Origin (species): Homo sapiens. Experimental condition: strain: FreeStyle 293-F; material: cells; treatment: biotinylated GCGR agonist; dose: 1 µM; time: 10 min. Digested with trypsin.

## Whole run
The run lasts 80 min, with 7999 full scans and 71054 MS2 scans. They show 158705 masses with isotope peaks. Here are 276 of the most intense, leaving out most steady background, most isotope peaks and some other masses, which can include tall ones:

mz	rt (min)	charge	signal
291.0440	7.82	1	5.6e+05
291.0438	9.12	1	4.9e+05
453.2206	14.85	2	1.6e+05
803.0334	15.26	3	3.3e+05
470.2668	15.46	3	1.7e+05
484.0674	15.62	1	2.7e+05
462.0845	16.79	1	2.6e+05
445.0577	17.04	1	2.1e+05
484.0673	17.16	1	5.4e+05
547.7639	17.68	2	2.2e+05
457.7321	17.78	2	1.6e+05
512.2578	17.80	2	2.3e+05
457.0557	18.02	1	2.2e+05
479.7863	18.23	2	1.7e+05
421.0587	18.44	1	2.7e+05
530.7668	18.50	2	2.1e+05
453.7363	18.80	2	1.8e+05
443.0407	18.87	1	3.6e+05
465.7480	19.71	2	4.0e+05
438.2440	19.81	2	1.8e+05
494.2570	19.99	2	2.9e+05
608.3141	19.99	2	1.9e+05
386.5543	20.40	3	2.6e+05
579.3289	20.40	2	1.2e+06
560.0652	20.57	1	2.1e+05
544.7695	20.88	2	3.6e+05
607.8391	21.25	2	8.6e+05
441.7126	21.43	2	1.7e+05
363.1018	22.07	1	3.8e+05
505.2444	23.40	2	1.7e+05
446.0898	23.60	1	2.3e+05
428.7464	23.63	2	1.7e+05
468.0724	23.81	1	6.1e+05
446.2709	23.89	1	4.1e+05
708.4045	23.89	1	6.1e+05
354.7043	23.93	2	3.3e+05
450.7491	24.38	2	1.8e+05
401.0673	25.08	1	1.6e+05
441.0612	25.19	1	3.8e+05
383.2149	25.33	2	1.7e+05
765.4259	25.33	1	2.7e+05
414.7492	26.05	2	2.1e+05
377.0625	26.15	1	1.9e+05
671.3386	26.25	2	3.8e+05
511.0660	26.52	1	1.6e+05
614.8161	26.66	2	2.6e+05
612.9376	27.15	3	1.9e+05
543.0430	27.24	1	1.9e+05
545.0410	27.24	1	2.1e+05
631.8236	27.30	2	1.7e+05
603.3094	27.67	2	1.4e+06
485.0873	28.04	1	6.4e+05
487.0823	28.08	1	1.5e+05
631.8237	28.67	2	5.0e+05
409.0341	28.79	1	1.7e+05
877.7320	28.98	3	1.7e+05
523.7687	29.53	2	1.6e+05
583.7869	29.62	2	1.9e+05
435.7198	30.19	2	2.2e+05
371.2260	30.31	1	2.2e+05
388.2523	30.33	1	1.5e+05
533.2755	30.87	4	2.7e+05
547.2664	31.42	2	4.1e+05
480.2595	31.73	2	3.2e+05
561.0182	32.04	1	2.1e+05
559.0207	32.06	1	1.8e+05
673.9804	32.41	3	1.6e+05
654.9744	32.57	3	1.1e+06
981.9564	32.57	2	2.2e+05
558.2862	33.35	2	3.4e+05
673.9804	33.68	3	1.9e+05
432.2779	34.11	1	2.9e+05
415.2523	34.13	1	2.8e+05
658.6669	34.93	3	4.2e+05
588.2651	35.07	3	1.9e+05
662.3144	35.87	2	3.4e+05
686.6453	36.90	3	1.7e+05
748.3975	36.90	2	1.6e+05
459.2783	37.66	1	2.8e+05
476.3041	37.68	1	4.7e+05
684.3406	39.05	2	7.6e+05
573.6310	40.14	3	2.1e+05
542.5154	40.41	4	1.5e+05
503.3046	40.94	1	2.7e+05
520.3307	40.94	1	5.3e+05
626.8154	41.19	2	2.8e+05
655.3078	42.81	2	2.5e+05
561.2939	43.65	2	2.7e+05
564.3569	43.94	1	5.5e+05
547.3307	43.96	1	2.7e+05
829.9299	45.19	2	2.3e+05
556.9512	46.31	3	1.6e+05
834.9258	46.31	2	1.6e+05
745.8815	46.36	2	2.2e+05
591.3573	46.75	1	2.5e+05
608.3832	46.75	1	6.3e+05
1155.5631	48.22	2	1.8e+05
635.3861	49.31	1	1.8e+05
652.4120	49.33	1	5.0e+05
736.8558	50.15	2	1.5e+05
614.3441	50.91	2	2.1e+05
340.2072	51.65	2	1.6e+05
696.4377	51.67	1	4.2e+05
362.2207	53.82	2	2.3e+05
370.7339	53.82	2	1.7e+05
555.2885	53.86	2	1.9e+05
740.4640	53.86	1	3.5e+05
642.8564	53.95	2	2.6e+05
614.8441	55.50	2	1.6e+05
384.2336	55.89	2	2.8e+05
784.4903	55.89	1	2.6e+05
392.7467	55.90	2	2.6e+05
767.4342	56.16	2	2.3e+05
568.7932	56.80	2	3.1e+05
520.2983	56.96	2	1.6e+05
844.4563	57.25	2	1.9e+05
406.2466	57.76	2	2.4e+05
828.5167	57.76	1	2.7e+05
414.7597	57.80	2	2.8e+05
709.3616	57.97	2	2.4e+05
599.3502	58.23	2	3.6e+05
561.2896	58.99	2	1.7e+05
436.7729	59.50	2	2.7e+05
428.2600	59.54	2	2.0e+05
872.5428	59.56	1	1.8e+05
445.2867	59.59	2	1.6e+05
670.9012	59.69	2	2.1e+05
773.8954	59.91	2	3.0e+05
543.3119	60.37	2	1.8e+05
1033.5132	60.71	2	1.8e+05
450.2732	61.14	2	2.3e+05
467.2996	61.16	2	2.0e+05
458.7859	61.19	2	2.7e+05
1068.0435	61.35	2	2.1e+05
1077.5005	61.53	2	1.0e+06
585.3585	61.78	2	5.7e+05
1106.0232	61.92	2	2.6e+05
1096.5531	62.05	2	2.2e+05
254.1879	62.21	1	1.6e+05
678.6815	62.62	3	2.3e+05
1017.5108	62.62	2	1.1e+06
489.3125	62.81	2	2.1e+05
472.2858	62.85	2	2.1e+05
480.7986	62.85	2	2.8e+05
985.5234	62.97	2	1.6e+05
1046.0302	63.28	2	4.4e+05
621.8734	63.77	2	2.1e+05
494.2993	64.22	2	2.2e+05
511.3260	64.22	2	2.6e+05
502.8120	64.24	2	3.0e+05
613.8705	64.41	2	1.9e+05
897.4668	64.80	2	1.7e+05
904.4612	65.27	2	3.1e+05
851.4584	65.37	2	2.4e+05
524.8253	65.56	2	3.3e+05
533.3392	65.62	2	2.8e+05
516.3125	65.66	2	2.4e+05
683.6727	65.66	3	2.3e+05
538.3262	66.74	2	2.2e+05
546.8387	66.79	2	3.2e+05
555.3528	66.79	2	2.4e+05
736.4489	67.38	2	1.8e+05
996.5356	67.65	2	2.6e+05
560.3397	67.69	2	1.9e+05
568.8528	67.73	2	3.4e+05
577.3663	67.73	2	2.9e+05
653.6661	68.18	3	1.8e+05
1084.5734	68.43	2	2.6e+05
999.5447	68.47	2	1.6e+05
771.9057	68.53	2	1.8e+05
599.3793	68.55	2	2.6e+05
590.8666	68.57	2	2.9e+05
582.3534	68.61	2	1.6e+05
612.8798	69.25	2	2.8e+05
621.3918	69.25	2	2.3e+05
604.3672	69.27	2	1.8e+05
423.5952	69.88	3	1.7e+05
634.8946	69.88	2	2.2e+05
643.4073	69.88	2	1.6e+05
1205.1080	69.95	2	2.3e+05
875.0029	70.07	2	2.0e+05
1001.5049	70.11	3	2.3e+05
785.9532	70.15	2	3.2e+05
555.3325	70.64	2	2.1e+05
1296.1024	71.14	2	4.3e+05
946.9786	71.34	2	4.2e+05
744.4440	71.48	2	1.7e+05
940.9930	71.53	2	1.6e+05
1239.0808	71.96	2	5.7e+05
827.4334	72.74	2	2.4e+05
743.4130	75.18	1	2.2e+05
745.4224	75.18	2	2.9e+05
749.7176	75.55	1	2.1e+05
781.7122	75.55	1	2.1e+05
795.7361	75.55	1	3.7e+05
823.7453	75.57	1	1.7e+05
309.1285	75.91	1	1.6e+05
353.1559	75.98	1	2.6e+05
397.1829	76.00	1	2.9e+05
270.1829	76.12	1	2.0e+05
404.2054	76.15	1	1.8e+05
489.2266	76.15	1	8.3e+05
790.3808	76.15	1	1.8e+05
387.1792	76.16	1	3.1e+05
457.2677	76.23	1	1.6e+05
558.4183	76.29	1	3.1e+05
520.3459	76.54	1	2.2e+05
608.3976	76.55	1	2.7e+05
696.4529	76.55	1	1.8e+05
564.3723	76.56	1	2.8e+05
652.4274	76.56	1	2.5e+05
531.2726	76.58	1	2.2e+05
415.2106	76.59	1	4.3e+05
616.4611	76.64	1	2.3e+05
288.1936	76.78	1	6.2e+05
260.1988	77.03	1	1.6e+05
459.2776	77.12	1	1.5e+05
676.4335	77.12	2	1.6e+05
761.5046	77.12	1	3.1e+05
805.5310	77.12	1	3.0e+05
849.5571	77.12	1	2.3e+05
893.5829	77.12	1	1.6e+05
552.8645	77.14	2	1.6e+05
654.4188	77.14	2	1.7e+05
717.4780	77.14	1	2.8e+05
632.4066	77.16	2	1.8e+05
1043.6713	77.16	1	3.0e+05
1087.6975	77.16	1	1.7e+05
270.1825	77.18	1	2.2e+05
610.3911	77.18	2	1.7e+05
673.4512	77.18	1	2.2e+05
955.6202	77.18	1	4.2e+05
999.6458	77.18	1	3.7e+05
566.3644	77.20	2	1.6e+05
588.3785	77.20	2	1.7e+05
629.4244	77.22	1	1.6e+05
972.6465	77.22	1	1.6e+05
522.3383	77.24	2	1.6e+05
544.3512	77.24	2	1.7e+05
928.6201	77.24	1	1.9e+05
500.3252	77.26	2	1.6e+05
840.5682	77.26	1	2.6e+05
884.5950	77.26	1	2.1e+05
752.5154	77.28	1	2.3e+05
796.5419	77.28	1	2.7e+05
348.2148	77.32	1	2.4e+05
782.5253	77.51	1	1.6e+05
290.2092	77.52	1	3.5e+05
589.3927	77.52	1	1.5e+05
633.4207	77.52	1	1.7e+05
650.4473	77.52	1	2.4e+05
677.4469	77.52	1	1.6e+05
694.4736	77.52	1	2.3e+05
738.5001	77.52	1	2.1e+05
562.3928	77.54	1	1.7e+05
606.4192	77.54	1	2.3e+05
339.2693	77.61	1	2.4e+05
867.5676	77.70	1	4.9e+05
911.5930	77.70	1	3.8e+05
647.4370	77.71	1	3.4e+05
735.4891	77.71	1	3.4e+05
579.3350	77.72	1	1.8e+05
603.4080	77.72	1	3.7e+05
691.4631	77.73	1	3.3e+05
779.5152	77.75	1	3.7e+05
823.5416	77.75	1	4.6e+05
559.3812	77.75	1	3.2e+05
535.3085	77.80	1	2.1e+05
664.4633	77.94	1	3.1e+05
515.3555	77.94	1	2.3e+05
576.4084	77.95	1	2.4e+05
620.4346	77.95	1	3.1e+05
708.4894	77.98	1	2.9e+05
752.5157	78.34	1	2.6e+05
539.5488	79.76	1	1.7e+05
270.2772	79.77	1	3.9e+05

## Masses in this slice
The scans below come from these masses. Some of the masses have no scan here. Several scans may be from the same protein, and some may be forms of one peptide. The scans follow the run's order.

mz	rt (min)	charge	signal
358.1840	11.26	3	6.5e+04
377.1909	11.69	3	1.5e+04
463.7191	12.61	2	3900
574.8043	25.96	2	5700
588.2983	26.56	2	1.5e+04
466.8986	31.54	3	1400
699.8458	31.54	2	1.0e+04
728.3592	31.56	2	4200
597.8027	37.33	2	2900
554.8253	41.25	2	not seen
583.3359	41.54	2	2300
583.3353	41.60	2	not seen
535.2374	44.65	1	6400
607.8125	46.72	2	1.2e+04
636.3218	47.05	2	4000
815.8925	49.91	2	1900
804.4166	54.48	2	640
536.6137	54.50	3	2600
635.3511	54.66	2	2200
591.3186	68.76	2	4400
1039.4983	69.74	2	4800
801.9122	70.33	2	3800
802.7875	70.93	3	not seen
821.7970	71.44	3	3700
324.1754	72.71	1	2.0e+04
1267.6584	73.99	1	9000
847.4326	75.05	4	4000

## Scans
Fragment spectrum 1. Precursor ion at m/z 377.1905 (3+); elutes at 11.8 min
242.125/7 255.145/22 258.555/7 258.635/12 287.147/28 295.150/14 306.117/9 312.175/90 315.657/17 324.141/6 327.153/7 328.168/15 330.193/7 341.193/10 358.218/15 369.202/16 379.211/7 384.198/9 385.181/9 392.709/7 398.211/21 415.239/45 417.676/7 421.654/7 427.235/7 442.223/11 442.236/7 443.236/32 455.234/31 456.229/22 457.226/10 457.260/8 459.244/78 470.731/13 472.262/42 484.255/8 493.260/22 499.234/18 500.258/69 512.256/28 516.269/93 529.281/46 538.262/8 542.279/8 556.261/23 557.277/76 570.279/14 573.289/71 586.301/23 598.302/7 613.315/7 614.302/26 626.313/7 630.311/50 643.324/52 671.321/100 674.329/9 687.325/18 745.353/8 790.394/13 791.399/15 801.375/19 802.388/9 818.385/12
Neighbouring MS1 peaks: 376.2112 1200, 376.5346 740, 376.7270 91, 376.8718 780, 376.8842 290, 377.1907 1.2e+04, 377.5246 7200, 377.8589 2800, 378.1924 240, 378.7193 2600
Candidates, best first: unassigned

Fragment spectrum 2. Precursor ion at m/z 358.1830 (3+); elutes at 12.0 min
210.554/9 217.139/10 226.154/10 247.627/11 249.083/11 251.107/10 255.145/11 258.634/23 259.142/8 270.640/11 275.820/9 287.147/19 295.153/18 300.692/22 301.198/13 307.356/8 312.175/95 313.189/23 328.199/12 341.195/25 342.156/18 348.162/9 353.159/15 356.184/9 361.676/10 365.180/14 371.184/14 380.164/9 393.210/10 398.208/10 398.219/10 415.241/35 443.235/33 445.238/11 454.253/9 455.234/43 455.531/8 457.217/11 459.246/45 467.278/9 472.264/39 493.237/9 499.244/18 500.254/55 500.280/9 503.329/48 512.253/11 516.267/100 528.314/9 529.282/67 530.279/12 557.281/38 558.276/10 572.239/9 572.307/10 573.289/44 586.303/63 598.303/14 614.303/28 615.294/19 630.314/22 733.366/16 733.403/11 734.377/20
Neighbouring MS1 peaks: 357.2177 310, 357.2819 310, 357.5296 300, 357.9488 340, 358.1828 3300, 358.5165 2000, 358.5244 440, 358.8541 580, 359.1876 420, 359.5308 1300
Candidates, best first:
1. KTEVDTSHR (65%)
2. something else (35%)
Source protein: Tetratricopeptide repeat protein 21B (TTC21B, Q7Z4L5), if the peptide is right
Labelled peaks: 287.147 -> b5^2; 295.153 -> y2-NH3; 312.175 -> y2; 500.254 -> y4; 573.289 -> b5; 615.294 -> y5

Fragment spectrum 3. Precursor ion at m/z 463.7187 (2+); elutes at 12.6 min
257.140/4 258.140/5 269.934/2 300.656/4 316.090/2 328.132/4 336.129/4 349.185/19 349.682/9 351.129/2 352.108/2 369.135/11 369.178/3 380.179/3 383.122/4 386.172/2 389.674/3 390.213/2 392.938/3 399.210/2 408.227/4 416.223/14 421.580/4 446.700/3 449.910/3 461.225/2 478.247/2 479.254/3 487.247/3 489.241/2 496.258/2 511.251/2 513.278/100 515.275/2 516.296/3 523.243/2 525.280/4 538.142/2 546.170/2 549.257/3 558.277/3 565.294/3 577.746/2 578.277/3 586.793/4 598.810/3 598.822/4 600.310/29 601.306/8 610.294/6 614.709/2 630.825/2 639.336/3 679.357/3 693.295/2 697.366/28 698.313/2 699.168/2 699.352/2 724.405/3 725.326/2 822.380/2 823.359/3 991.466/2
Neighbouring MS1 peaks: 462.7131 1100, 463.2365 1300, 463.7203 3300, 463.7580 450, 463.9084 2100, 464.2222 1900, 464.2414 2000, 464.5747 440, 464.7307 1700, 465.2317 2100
Candidates, best first:
1. DNPSPGPSR (99%)
Source protein: Cell death regulator Aven (AVEN, Q9NQS1)
Labelled peaks: 257.140 -> y5^2; 300.656 -> y6^2; 349.185 -> y7^2; 416.223 -> y4; 496.258 -> y5-NH3; 513.278 -> y5; 600.310 -> y6; 679.357 -> y7-H2O; 697.366 -> y7

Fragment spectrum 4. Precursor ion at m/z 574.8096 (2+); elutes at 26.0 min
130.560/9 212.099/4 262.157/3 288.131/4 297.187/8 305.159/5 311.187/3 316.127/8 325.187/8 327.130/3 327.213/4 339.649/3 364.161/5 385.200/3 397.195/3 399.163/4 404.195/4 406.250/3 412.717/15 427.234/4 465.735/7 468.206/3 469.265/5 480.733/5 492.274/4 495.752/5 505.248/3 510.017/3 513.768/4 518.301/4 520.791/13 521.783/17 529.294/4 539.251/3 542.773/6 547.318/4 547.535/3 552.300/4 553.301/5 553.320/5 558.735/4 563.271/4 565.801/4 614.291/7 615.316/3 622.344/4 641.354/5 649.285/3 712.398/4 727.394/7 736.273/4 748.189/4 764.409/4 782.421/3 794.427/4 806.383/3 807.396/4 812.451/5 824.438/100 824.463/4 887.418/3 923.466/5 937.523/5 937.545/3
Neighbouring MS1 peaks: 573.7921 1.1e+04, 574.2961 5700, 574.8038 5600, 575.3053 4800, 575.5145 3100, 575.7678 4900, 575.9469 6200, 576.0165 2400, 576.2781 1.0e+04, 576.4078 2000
Candidates, best first:
1. [Carbamidomethyl]-GPLPLSSQHR (45%)
2. something else (55%)
Source protein: Matrin-3 (MATR3, P43243), if the peptide is right
Labelled peaks: 212.099 -> b2; 297.187 -> a3; 325.187 -> b3; 412.717 -> y7^2; 469.265 -> y8^2; 565.801 -> precursor-H2O^2; 614.291 -> y5; 622.344 -> b6; 727.394 -> y6; 807.396 -> y7-NH3; 824.438 -> y7; 937.523 -> y8

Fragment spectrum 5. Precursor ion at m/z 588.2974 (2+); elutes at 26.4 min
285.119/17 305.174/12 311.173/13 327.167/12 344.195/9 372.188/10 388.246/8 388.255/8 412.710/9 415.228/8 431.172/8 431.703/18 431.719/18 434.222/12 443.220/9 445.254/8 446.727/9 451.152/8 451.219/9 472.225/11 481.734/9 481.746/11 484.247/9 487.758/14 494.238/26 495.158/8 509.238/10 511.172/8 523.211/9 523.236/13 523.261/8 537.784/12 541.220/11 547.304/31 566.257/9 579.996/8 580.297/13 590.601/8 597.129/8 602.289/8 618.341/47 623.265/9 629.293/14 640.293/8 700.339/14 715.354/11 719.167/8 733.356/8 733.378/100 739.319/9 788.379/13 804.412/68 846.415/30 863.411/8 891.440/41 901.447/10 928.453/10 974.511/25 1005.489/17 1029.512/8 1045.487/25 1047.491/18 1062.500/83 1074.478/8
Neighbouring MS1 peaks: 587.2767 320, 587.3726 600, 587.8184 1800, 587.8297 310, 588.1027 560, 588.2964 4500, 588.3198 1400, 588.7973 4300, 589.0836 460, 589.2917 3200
Candidates, best first:
1. LGNSADALESAK (99%)
Source protein: Peroxisomal membrane protein 11B (PEX11B, O96011)
Labelled peaks: 372.188 -> b4; 415.228 -> a5; 434.222 -> y4; 443.220 -> b5; 494.238 -> y10-H2O^2; 523.236 -> y11-NH3^2; 541.220 -> b6-NH3; 547.304 -> y5; 618.341 -> y6; 629.293 -> b7; 715.354 -> y7-H2O; 733.378 -> y7; 804.412 -> y8; 891.440 -> y9; 1005.489 -> y10; 1045.487 -> y11-NH3; 1062.500 -> y11

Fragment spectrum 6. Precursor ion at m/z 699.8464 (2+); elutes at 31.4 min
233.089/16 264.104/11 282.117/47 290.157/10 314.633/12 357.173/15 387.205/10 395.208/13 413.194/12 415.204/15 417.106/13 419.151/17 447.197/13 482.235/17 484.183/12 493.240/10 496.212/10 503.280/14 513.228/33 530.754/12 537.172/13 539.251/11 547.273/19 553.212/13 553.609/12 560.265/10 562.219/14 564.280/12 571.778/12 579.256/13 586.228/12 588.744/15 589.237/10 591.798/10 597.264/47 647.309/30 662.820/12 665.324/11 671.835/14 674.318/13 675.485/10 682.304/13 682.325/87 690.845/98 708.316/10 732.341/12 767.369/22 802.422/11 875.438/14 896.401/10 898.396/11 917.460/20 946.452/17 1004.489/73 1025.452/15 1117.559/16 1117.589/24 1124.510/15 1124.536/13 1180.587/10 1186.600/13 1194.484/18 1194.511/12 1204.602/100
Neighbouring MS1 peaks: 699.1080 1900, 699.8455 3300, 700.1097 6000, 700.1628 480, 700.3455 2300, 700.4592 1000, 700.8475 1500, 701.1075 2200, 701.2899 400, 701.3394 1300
Candidates, best first:
1. GHSLSDGLEEVQK (99%)
Source protein: Metaxin-2 (MTX2, O75431)
Labelled peaks: 264.104 -> b3-H2O; 282.117 -> b3; 395.208 -> b4; 482.235 -> b5; 503.280 -> y4; 513.228 -> b10^2; 579.256 -> b6-H2O; 597.264 -> b6; 662.820 -> y12-NH3^2; 690.845 -> precursor-H2O^2; 767.369 -> b8; 802.422 -> y7; 896.401 -> b9; 917.460 -> y8; 1004.489 -> y9; 1025.452 -> b10; 1117.559 -> y10; 1124.510 -> b11; 1186.600 -> y11-H2O; 1204.602 -> y11

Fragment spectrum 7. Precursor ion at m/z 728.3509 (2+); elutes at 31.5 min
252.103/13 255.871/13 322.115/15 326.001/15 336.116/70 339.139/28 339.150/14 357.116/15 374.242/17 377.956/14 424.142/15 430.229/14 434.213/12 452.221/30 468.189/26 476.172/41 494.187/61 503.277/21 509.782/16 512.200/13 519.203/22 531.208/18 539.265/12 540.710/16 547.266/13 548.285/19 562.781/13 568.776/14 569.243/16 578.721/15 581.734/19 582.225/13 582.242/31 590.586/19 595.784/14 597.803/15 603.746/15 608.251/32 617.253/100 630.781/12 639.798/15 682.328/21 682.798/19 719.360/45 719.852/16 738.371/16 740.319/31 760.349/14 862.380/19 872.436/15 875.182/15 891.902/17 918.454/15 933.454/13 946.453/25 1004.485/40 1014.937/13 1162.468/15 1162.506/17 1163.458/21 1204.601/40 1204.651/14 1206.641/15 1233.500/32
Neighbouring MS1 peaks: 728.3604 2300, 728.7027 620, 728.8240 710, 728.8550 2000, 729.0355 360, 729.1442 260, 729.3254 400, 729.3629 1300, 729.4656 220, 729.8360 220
Candidates, best first:
1. [Carbamidomethyl]-GHSLSDGLEEVQK (40%)
2. GH[Carbamidomethyl]SLSDGLEEVQK (15%)
3. something else (45%)
Source protein: Metaxin-2 (MTX2, O75431), if the peptide is right
Labelled peaks for the leading candidate: 339.139 -> b3; 374.242 -> y3; 434.213 -> b4-H2O; 452.221 -> b4; 503.277 -> y4; 539.265 -> b5; 719.360 -> precursor-H2O^2; 719.852 -> precursor-NH3^2; 1004.485 -> y9; 1204.601 -> y11

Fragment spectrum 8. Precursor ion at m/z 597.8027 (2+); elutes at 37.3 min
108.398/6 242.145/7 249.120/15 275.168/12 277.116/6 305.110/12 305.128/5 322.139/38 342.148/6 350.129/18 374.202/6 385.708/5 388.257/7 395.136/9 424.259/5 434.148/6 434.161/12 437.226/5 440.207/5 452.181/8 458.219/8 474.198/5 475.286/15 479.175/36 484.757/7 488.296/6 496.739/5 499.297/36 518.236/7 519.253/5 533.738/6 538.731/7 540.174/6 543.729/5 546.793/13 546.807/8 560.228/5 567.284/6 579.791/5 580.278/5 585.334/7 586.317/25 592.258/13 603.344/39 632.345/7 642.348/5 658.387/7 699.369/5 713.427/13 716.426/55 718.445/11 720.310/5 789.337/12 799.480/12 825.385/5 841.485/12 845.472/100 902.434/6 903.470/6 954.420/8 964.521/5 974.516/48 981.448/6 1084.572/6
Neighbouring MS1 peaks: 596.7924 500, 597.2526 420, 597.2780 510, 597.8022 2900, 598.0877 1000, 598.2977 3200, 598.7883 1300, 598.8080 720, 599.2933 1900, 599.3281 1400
Candidates, best first:
1. [Carbamidomethyl]-YEELQSLAGK (90%)
Source protein: Keratin, type II cytoskeletal 8 (KRT8, P05787) (or a close relative)
Labelled peaks: 275.168 -> y3; 322.139 -> a2; 350.129 -> b2; 388.257 -> y4; 458.219 -> internal-ELQS; 475.286 -> y5; 479.175 -> b3; 585.334 -> y6-H2O; 586.317 -> y6-NH3; 592.258 -> b4; 603.344 -> y6; 716.426 -> y7; 720.310 -> b5; 789.337 -> b6-H2O; 845.472 -> y8; 902.434 -> b7-H2O; 974.516 -> y9

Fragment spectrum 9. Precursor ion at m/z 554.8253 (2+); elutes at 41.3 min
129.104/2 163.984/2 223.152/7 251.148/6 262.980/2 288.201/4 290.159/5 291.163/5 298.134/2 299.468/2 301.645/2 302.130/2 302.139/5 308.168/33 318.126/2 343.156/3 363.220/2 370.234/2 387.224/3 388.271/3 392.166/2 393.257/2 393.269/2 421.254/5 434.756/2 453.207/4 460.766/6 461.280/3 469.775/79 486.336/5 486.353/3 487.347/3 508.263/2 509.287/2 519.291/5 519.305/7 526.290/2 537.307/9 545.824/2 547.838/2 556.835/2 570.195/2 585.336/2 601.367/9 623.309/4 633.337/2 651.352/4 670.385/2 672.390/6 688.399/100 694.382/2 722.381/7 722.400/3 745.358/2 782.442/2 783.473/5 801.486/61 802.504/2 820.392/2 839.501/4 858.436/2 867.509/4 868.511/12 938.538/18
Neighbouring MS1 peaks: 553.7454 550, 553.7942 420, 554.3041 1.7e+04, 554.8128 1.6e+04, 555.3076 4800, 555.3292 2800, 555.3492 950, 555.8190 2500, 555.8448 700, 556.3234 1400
Candidates, best first:
1. AVHLSDVVLR (99%)
Source protein: Peroxisomal membrane protein 11B (PEX11B, O96011)
Labelled peaks: 223.152 -> internal-HL-CO; 251.148 -> internal-HL; 288.201 -> y2; 290.159 -> b3-H2O; 308.168 -> b3; 393.257 -> a4; 421.254 -> b4; 453.207 -> internal-HLSD; 460.766 -> y8-H2O^2; 469.775 -> y8^2; 486.336 -> y4; 519.305 -> y9^2; 545.824 -> precursor-H2O^2; 601.367 -> y5; 623.309 -> b6; 670.385 -> y6-H2O; 688.399 -> y6; 694.382 -> a7; 722.381 -> b7; 783.473 -> y7-H2O; 801.486 -> y7; 938.538 -> y8

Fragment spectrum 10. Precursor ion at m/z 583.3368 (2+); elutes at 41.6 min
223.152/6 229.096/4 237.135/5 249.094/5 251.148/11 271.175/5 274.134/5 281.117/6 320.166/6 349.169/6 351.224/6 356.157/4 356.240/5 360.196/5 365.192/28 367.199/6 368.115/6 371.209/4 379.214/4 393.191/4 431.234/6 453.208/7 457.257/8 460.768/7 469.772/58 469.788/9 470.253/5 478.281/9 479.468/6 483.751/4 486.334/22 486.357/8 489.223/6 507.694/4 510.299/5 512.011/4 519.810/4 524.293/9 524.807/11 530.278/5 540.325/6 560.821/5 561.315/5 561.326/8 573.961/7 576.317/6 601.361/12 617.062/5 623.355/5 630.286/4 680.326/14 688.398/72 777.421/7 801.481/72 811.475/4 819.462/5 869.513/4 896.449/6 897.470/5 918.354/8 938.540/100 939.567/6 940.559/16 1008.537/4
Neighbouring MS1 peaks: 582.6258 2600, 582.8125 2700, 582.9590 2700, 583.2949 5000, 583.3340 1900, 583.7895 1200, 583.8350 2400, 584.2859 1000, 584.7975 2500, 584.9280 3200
Relative to scan 9, this peptide measures about 57.02 Da heavier. Shared peaks include that scan's y4, y5, y6, y7, y8 and y8^2. Moved by the same mass: that scan's b3 to 365.192, b4 to 478.281, b6 to 680.326.
Candidates, best first:
1. [Carbamidomethyl]-AVHLSDVVLR (65%)
2. something else (35%)
Source protein: Peroxisomal membrane protein 11B (PEX11B, O96011), if the peptide is right
Labelled peaks: 237.135 -> internal-VH; 251.148 -> internal-HL; 271.175 -> y2-NH3; 365.192 -> b3; 453.208 -> internal-HLSD; 460.768 -> y8-H2O^2; 469.772 -> y8^2; 478.281 -> b4; 486.334 -> y4; 510.299 -> y9-H2O^2; 601.361 -> y5; 680.326 -> b6; 688.398 -> y6; 801.481 -> y7; 938.540 -> y8

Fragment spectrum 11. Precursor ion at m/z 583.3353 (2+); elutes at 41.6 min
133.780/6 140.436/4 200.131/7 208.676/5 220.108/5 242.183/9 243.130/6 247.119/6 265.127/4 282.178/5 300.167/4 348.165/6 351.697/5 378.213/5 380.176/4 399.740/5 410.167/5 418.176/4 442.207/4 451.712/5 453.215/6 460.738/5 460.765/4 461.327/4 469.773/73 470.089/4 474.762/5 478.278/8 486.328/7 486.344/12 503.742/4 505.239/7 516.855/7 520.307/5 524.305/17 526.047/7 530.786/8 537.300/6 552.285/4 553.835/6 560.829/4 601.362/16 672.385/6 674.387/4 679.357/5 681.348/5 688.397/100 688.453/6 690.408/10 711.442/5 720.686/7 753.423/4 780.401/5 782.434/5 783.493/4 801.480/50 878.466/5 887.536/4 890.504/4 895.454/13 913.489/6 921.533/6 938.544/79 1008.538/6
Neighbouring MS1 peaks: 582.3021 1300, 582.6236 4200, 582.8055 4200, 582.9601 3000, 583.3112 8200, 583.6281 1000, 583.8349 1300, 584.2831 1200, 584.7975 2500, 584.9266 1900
Against scan 9, the neutral mass is about 57.02 Da heavier. Shared peaks include that scan's y4, y5, y6, y7, y8 and y8^2. Moved by the same mass: scan 9's b4 to 478.278.
Candidates, best first:
1. [Carbamidomethyl]-AVHLSDVVLR (65%)
2. something else (35%)
Source protein: Peroxisomal membrane protein 11B (PEX11B, O96011), if the peptide is right
Labelled peaks: 460.765 -> y8-H2O^2; 469.773 -> y8^2; 478.278 -> b4; 486.344 -> y4; 601.362 -> y5; 688.397 -> y6; 801.480 -> y7; 878.466 -> b8; 921.533 -> y8-NH3; 938.544 -> y8

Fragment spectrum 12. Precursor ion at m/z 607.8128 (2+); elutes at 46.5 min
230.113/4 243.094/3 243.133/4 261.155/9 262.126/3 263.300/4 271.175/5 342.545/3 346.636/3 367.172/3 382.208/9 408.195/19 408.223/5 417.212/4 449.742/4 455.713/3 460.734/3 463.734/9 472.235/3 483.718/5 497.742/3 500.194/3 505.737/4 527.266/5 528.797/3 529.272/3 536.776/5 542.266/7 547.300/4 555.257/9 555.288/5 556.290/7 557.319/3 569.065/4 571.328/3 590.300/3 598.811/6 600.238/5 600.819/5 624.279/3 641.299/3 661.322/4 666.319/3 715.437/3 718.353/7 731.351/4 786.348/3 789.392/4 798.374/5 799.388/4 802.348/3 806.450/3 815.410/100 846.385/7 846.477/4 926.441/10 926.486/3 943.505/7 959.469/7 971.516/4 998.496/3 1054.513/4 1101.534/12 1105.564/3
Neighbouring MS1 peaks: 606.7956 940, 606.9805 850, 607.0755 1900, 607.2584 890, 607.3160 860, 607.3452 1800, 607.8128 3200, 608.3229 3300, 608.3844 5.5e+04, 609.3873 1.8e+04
Candidates, best first:
1. LGTQPYFFNK (99%)
Source protein: Metaxin-2 (MTX2, O75431)
Labelled peaks: 230.113 -> internal-TQ; 261.155 -> y2; 382.208 -> b4-H2O; 408.223 -> y3; 472.235 -> y7^2; 542.266 -> y9-H2O^2; 555.257 -> internal-PYFF; 555.288 -> y4; 598.811 -> precursor-H2O^2; 718.353 -> y5; 789.392 -> b7-H2O; 798.374 -> y6-NH3; 815.410 -> y6; 926.441 -> y7-NH3; 1101.534 -> y9

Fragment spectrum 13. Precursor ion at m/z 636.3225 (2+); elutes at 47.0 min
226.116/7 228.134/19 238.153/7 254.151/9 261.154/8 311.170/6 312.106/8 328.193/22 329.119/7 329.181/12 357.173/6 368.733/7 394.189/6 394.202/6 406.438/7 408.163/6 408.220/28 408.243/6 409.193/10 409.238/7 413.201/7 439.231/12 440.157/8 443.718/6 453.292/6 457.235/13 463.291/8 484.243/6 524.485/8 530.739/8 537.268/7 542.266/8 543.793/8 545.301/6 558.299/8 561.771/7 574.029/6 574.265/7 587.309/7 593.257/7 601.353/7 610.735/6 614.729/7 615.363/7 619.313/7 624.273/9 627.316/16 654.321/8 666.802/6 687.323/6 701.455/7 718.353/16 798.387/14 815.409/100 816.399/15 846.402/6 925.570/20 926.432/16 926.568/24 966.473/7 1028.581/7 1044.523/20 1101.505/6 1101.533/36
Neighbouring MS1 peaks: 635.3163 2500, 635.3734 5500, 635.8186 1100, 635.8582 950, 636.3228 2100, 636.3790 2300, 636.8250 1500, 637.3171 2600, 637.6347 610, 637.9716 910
Relative to scan 12, the neutral mass is about 57.02 Da heavier. The peaks in common include that scan's y2, y3, y5, y6 and y9.
Candidates, best first:
1. [Carbamidomethyl]-LGTQPYFFNK (90%)
Source protein: Metaxin-2 (MTX2, O75431)
Labelled peaks: 226.116 -> internal-QP; 228.134 -> b2; 261.154 -> y2; 311.170 -> b3-H2O; 329.181 -> b3; 408.220 -> y3; 439.231 -> b4-H2O; 457.235 -> b4; 537.268 -> b5-NH3; 542.266 -> y9-H2O^2; 627.316 -> precursor-H2O^2; 718.353 -> y5; 798.387 -> y6-NH3; 815.409 -> y6; 846.402 -> b7-H2O; 926.432 -> y7-NH3; 1044.523 -> y8; 1101.533 -> y9

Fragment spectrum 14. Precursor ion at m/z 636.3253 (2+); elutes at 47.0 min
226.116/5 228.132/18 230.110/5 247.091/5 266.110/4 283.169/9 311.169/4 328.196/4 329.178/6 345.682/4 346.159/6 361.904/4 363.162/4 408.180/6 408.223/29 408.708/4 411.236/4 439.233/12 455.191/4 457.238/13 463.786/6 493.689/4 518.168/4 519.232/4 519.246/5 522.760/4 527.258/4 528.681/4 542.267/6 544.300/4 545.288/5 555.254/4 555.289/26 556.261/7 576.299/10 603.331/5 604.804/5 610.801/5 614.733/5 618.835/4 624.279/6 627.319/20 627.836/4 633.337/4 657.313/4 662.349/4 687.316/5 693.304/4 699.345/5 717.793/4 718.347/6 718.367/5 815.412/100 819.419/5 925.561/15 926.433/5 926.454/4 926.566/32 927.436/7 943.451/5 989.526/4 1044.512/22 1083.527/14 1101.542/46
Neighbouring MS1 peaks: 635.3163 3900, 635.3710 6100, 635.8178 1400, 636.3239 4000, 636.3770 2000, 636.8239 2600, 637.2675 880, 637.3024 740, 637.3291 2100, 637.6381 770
The same precursor as scan 13 and at about the same time. Shared peaks include scan 13's b2, b3, b4, y3, y5, y6, y8 and y9.
Candidates, best first:
1. [Carbamidomethyl]-LGTQPYFFNK (85%)
2. something else (15%)
Source protein: Metaxin-2 (MTX2, O75431)
Labelled peaks: 226.116 -> internal-QP; 228.132 -> b2; 230.110 -> internal-TQ; 311.169 -> b3-H2O; 329.178 -> b3; 408.223 -> y3; 439.233 -> b4-H2O; 457.238 -> b4; 522.760 -> y8^2; 542.267 -> y9-H2O^2; 555.254 -> internal-PYFF; 555.289 -> y4; 627.319 -> precursor-H2O^2; 699.345 -> b6-H2O; 718.347 -> y5; 815.412 -> y6; 926.433 -> y7-NH3; 943.451 -> y7; 1044.512 -> y8; 1083.527 -> y9-H2O; 1101.542 -> y9

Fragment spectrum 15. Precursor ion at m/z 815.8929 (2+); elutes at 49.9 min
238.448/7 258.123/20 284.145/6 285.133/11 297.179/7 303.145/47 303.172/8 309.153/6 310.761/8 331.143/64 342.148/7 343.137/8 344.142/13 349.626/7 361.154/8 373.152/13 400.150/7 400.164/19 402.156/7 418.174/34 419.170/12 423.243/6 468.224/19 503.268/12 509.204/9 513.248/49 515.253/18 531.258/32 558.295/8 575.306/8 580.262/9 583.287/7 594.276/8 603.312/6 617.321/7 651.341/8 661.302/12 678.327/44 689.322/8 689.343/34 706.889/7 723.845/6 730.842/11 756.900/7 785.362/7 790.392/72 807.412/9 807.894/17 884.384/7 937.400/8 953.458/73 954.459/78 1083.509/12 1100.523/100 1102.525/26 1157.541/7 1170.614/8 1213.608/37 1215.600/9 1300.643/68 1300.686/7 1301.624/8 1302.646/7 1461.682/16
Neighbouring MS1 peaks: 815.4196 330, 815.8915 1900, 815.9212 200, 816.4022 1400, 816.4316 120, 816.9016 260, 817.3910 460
Candidates, best first:
1. [Carbamidomethyl]-LC[Carbamidomethyl]SLFYTNEEVAK (90%)
Source protein: Matrin-3 (MATR3, P43243)
Labelled peaks: 303.145 -> a2; 331.143 -> b2; 361.154 -> internal-C[Carbamidomethyl]SL; 400.164 -> b3-H2O; 418.174 -> b3; 468.224 -> y8-H2O^2; 513.248 -> b4-H2O; 531.258 -> b4; 575.306 -> y5; 678.327 -> b5; 689.343 -> y6; 730.842 -> y12^2; 790.392 -> y7; 953.458 -> y8; 954.459 -> y8 isotope; 1083.509 -> y9-NH3; 1100.523 -> y9; 1213.608 -> y10; 1300.643 -> y11

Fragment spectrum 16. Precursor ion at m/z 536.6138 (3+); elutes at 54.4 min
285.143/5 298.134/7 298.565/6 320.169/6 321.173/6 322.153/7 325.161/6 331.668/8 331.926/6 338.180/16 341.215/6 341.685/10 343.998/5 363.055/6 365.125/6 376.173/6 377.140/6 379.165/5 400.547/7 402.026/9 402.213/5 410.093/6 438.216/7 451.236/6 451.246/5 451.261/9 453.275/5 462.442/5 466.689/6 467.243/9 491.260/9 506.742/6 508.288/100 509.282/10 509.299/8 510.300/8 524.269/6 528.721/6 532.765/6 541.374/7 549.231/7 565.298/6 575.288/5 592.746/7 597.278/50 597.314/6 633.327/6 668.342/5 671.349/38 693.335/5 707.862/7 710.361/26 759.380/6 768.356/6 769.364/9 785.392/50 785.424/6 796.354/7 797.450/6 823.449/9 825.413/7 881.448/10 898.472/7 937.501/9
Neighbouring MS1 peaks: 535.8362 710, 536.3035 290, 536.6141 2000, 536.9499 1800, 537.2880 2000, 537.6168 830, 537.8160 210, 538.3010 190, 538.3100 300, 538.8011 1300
Candidates, best first:
1. MTHNLLLNYGLYR (99%)
Source protein: Histone deacetylase 2 (HDAC2, Q92769) (or a close relative)
Labelled peaks: 320.169 -> y2-H2O; 338.180 -> y2; 341.215 -> internal-NLL; 451.261 -> y3; 491.260 -> y4-NH3; 508.288 -> y4; 597.278 -> b5; 671.349 -> y5; 693.335 -> b6-NH3; 710.361 -> b6; 768.356 -> y6-NH3; 785.392 -> y6; 823.449 -> b7; 881.448 -> y7-NH3; 898.472 -> y7; 937.501 -> b8

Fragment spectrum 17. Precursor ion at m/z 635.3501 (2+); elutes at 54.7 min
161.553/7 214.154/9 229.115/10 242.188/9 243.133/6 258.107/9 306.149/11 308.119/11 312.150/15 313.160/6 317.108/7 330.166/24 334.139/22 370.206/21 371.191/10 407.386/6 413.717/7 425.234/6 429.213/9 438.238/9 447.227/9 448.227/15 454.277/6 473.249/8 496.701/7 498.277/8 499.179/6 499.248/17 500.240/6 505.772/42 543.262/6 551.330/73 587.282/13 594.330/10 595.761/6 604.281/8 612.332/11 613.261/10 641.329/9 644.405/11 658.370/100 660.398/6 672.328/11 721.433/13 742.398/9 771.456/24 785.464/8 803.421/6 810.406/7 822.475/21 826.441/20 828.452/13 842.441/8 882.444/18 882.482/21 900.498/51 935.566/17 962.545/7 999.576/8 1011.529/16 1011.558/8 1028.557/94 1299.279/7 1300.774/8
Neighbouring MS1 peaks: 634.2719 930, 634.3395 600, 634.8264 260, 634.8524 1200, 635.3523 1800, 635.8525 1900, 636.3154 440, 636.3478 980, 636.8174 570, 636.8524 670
Candidates, best first:
1. [Carbamidomethyl]-ALQELPLC[Carbamidomethyl]LR (75%)
2. something else (25%)
Source protein: Cell death regulator Aven (AVEN, Q9NQS1), if the peptide is right
Labelled peaks: 214.154 -> a2; 243.133 -> internal-EL; 258.107 -> internal-QE; 370.206 -> b3; 371.191 -> internal-LQE; 448.227 -> y3; 499.248 -> b4; 505.772 -> y8-H2O^2; 594.330 -> b5-H2O; 612.332 -> b5; 658.370 -> y5; 771.456 -> y6; 822.475 -> b7; 882.482 -> y7-H2O; 900.498 -> y7; 1011.529 -> y8-NH3; 1028.557 -> y8

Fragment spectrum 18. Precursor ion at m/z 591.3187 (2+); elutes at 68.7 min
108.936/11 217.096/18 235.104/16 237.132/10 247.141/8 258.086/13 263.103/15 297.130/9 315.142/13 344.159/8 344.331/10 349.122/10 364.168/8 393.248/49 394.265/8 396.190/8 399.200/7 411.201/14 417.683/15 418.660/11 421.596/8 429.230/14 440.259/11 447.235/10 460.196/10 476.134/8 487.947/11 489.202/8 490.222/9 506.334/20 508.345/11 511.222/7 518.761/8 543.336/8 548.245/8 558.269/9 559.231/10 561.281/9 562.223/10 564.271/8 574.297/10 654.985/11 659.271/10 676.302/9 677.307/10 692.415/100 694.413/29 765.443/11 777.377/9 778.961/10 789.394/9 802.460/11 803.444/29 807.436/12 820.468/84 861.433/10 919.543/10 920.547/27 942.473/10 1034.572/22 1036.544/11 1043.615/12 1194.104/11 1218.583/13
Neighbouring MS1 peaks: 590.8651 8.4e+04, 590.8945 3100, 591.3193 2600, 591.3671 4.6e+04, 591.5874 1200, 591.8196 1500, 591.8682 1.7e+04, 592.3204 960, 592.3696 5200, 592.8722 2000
Candidates, best first:
1. FDVQWIFVK (99%)
Source protein: YTH domain-containing family protein 1 (YTHDF1, Q9BYJ9)
Labelled peaks: 235.104 -> a2; 263.103 -> b2; 344.159 -> b3-H2O; 393.248 -> y3; 490.222 -> b4; 506.334 -> y4; 659.271 -> b5-NH3; 676.302 -> b5; 692.415 -> y5; 789.394 -> b6; 803.444 -> y6-NH3; 820.468 -> y6; 919.543 -> y7; 1034.572 -> y8

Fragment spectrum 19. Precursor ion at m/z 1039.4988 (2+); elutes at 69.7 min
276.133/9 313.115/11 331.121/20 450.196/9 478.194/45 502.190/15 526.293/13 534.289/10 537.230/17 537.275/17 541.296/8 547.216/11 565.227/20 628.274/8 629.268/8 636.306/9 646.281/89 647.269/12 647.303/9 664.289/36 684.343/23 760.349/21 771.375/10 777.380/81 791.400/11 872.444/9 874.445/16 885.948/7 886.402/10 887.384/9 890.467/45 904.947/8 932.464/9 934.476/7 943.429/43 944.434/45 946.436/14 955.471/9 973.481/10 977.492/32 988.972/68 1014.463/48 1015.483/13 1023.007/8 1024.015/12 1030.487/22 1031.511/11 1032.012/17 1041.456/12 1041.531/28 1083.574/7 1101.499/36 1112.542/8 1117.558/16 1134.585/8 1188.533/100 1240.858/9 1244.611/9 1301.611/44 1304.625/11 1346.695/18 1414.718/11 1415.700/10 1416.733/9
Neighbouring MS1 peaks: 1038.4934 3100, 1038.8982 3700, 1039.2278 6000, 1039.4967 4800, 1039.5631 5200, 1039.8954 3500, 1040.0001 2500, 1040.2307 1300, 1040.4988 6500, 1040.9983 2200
Candidates, best first:
1. [Carbamidomethyl]-GTDFSVLLSSAGDSFSQFR (70%)
2. something else (30%)
Source protein: Cell death regulator Aven (AVEN, Q9NQS1), if the peptide is right
Labelled peaks: 276.133 -> internal-QF; 313.115 -> b3-H2O; 331.121 -> b3; 450.196 -> a4; 478.194 -> b4; 537.230 -> a5; 537.275 -> y4; 547.216 -> b5-H2O; 565.227 -> b5; 646.281 -> b6-H2O; 664.289 -> b6; 684.343 -> y5; 771.375 -> y6; 777.380 -> b7; 872.444 -> b8-H2O; 874.445 -> y16^2; 886.402 -> y7; 890.467 -> b8; 943.429 -> y8; 944.434 -> y8 isotope; 973.481 -> y18-H2O^2; 977.492 -> b9; 1014.463 -> y9; 1030.487 -> precursor-H2O^2; 1101.499 -> y10; 1117.558 -> b11-H2O; 1188.533 -> y11; 1301.611 -> y12; 1414.718 -> y13

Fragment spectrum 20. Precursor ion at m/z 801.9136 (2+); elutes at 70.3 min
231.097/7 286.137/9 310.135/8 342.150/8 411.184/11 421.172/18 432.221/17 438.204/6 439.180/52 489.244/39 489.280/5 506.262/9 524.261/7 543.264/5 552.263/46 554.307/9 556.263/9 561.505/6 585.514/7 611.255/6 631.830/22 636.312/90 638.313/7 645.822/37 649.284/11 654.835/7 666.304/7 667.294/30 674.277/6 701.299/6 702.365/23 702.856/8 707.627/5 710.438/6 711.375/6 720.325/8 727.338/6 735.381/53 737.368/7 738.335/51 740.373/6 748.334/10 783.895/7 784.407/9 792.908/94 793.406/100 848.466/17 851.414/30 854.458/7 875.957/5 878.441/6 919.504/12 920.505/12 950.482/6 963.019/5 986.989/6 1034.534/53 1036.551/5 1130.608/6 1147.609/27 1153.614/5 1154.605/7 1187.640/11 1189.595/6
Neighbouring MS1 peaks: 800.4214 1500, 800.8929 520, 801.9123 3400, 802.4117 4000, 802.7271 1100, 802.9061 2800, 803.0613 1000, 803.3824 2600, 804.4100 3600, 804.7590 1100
Candidates, best first:
1. QPTELDALVFGHLY (99%)
Source protein: Metaxin-2 (MTX2, O75431)
Labelled peaks: 231.097 -> internal-TE; 310.135 -> b3-NH3; 432.221 -> y3; 438.204 -> b4-H2O; 439.180 -> b4-NH3; 489.244 -> y4; 552.263 -> b5-NH3; 556.263 -> internal-PTELD; 636.312 -> y5; 645.822 -> b12-H2O^2; 654.835 -> b12^2; 666.304 -> b6-H2O; 667.294 -> b6-NH3; 702.365 -> b13-H2O^2; 702.856 -> b13-NH3^2; 711.375 -> b13^2; 735.381 -> y6; 738.335 -> b7-NH3; 792.908 -> precursor-H2O^2; 793.406 -> precursor-NH3^2; 848.466 -> y7; 851.414 -> b8-NH3; 919.504 -> y8; 920.505 -> y8 isotope; 950.482 -> b9-NH3; 1034.534 -> y9; 1147.609 -> y10

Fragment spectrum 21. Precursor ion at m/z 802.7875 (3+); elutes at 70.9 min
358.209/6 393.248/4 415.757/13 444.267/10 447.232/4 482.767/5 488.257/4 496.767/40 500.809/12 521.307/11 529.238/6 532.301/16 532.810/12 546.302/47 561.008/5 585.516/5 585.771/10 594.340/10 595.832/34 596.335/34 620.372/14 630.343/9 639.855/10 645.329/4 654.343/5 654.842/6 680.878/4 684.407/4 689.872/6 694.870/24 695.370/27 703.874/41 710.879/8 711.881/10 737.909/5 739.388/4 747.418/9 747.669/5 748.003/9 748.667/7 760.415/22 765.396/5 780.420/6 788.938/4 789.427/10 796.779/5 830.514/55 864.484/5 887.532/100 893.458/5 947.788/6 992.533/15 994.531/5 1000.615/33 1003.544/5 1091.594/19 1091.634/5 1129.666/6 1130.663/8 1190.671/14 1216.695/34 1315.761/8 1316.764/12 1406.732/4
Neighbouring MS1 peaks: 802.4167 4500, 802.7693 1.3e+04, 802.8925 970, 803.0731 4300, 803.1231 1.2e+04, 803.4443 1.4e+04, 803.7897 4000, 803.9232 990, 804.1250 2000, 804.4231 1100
Candidates, best first:
1. VPFIHVGNQVVSELGPIVQFVK (99%)
Source protein: Metaxin-2 (MTX2, O75431)
Labelled peaks: 358.209 -> internal-PFI; 393.248 -> y3; 415.757 -> y7^2; 444.267 -> y8^2; 488.257 -> b9-NH3^2; 496.767 -> b9^2; 500.809 -> y9^2; 521.307 -> y4; 546.302 -> b10^2; 594.340 -> b5; 595.832 -> b11^2; 596.335 -> b11^2 isotope; 620.372 -> y5; 630.343 -> b12-H2O^2; 684.407 -> internal-PIVQFV; 694.870 -> b13-H2O^2; 695.370 -> b13-NH3^2; 703.874 -> b13^2; 760.415 -> b14^2; 780.420 -> b15-NH3^2; 788.938 -> b15^2; 796.779 -> precursor-H2O^3; 830.514 -> y7; 864.484 -> b8; 887.532 -> y8; 992.533 -> b9; 1000.615 -> y9; 1091.594 -> b10; 1129.666 -> y10; 1190.671 -> b11; 1216.695 -> y11; 1315.761 -> y12; 1316.764 -> y12 isotope; 1406.732 -> b13

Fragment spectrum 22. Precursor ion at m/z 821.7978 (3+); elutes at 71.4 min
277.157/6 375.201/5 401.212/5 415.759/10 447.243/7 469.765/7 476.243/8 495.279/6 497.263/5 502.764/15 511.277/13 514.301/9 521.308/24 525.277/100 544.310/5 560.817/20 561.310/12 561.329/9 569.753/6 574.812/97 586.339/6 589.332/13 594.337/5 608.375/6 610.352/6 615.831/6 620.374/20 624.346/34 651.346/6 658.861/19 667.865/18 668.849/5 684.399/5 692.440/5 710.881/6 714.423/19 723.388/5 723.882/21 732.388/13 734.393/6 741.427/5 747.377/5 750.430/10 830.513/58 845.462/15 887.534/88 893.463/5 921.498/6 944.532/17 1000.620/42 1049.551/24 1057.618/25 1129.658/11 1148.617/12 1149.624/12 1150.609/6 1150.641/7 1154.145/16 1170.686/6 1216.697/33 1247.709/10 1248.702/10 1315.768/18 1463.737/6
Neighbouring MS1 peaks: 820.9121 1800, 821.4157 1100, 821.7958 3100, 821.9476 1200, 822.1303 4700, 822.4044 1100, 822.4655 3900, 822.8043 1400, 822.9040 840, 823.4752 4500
Compared with scan 21, this peptide measures about 57.03 Da heavier. Recurring here: scan 21's y5, y7, y7^2, y8, y9, y10, y11 and y12. Shifted by that mass, divided by the ion's charge: that scan's b8 to 921.498, b9 to 1049.551, b9^2 to 525.277, b10 to 1148.617, b10^2 to 574.812.
Candidates, best first:
1. [Carbamidomethyl]-VPFIHVGNQVVSELGPIVQFVK (80%)
2. something else (20%)
Source protein: Metaxin-2 (MTX2, O75431), if the peptide is right
Labelled peaks: 375.201 -> internal-VQF; 401.212 -> b3; 415.759 -> y7^2; 514.301 -> b4; 521.308 -> y4; 525.277 -> b9^2; 574.812 -> b10^2; 594.337 -> internal-PFIHV; 615.831 -> b11-NH3^2; 620.374 -> y5; 624.346 -> b11^2; 658.861 -> b12-H2O^2; 667.865 -> b12^2; 723.388 -> b13-H2O^2; 723.882 -> b13-NH3^2; 732.388 -> b13^2; 750.430 -> b6; 830.513 -> y7; 887.534 -> y8; 921.498 -> b8; 1000.620 -> y9; 1049.551 -> b9; 1129.658 -> y10; 1148.617 -> b10; 1149.624 -> b10 isotope; 1150.641 -> b21-NH3^2; 1154.145 -> y21^2; 1216.697 -> y11; 1315.768 -> y12

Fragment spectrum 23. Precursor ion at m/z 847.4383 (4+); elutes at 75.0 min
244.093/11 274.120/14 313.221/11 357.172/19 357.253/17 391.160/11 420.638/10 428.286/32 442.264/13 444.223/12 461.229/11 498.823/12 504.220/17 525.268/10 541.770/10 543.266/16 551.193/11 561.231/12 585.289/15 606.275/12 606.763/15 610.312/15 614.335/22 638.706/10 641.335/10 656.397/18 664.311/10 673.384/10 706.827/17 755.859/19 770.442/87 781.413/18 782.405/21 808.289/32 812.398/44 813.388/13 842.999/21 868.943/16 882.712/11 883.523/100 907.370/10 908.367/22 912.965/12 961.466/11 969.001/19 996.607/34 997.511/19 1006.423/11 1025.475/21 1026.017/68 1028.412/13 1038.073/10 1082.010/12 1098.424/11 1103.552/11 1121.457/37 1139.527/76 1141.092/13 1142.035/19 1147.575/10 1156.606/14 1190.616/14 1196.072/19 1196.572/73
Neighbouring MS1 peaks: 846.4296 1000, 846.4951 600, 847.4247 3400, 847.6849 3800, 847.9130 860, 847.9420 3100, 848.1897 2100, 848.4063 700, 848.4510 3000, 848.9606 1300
Candidates, best first:
1. DSQKPTSPLQSAGDHLEEELDLLLNLDAPIK (90%)
Source protein: Cell death regulator Aven (AVEN, Q9NQS1)
Labelled peaks: 244.093 -> internal-AGD; 357.253 -> y3; 428.286 -> y4; 442.264 -> y8^2; 541.770 -> b10^2; 585.289 -> b11^2; 656.397 -> y6; 706.827 -> b14^2; 770.442 -> y7; 883.523 -> y8; 996.607 -> y9; 1025.475 -> b19^2; 1082.010 -> b20^2; 1139.527 -> b21^2; 1196.072 -> b22^2

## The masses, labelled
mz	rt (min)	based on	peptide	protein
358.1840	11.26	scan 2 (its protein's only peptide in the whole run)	KTEVDTSHR (uncertain)	TTC21B, if the peptide is right (rests on one peptide)
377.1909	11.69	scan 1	unassigned	-
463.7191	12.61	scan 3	DNPSPGPSR	AVEN
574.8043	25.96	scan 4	[Carbamidomethyl]-GPLPLSSQHR (only a guess)	MATR3, if the peptide is right
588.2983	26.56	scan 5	LGNSADALESAK	PEX11B
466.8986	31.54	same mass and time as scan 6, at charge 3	GHSLSDGLEEVQK	MTX2
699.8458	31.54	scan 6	GHSLSDGLEEVQK	MTX2
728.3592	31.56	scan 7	[Carbamidomethyl]-GHSLSDGLEEVQK (only a guess)	MTX2, if the peptide is right
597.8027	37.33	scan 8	[Carbamidomethyl]-YEELQSLAGK	KRT8 (or a close relative)
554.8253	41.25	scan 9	AVHLSDVVLR	PEX11B
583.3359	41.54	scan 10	[Carbamidomethyl]-AVHLSDVVLR (uncertain)	PEX11B, if the peptide is right
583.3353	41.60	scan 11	[Carbamidomethyl]-AVHLSDVVLR (uncertain)	PEX11B, if the peptide is right
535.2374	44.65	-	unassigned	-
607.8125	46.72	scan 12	LGTQPYFFNK	MTX2
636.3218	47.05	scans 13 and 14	[Carbamidomethyl]-LGTQPYFFNK	MTX2
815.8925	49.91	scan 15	[Carbamidomethyl]-LC[Carbamidomethyl]SLFYTNEEVAK	MATR3
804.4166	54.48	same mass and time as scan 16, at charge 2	MTHNLLLNYGLYR	HDAC2 (or a close relative)
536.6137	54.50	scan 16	MTHNLLLNYGLYR	HDAC2 (or a close relative)
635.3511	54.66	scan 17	[Carbamidomethyl]-ALQELPLC[Carbamidomethyl]LR (uncertain)	AVEN, if the peptide is right
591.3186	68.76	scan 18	FDVQWIFVK	YTHDF1
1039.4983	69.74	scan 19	[Carbamidomethyl]-GTDFSVLLSSAGDSFSQFR (uncertain)	AVEN, if the peptide is right
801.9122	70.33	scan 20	QPTELDALVFGHLY	MTX2
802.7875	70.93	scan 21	VPFIHVGNQVVSELGPIVQFVK	MTX2
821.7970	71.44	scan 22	[Carbamidomethyl]-VPFIHVGNQVVSELGPIVQFVK (uncertain)	MTX2, if the peptide is right
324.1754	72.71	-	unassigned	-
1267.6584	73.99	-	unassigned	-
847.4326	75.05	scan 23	DSQKPTSPLQSAGDHLEEELDLLLNLDAPIK	AVEN

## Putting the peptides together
- Scans 3 and 23: 2 peptides of Cell death regulator Aven (AVEN, Q9NQS1). These scans cover residues 258-297 of its 362 residues. Scans 17 and 19 may belong here too.
- Scans 5 and 9: 2 peptides of Peroxisomal membrane protein 11B (PEX11B, O96011). These scans cover residues 61-72 and 74-83 of its 259 residues. Scans 10 and 11 may belong here too.
- Scans 6, 12, 13, 14, 20 and 21: 4 peptides of Metaxin-2 (MTX2, O75431). These scans cover residues 72-93, 96-108 and 197-220 of its 263 residues. Scans 7 and 22 may belong here too.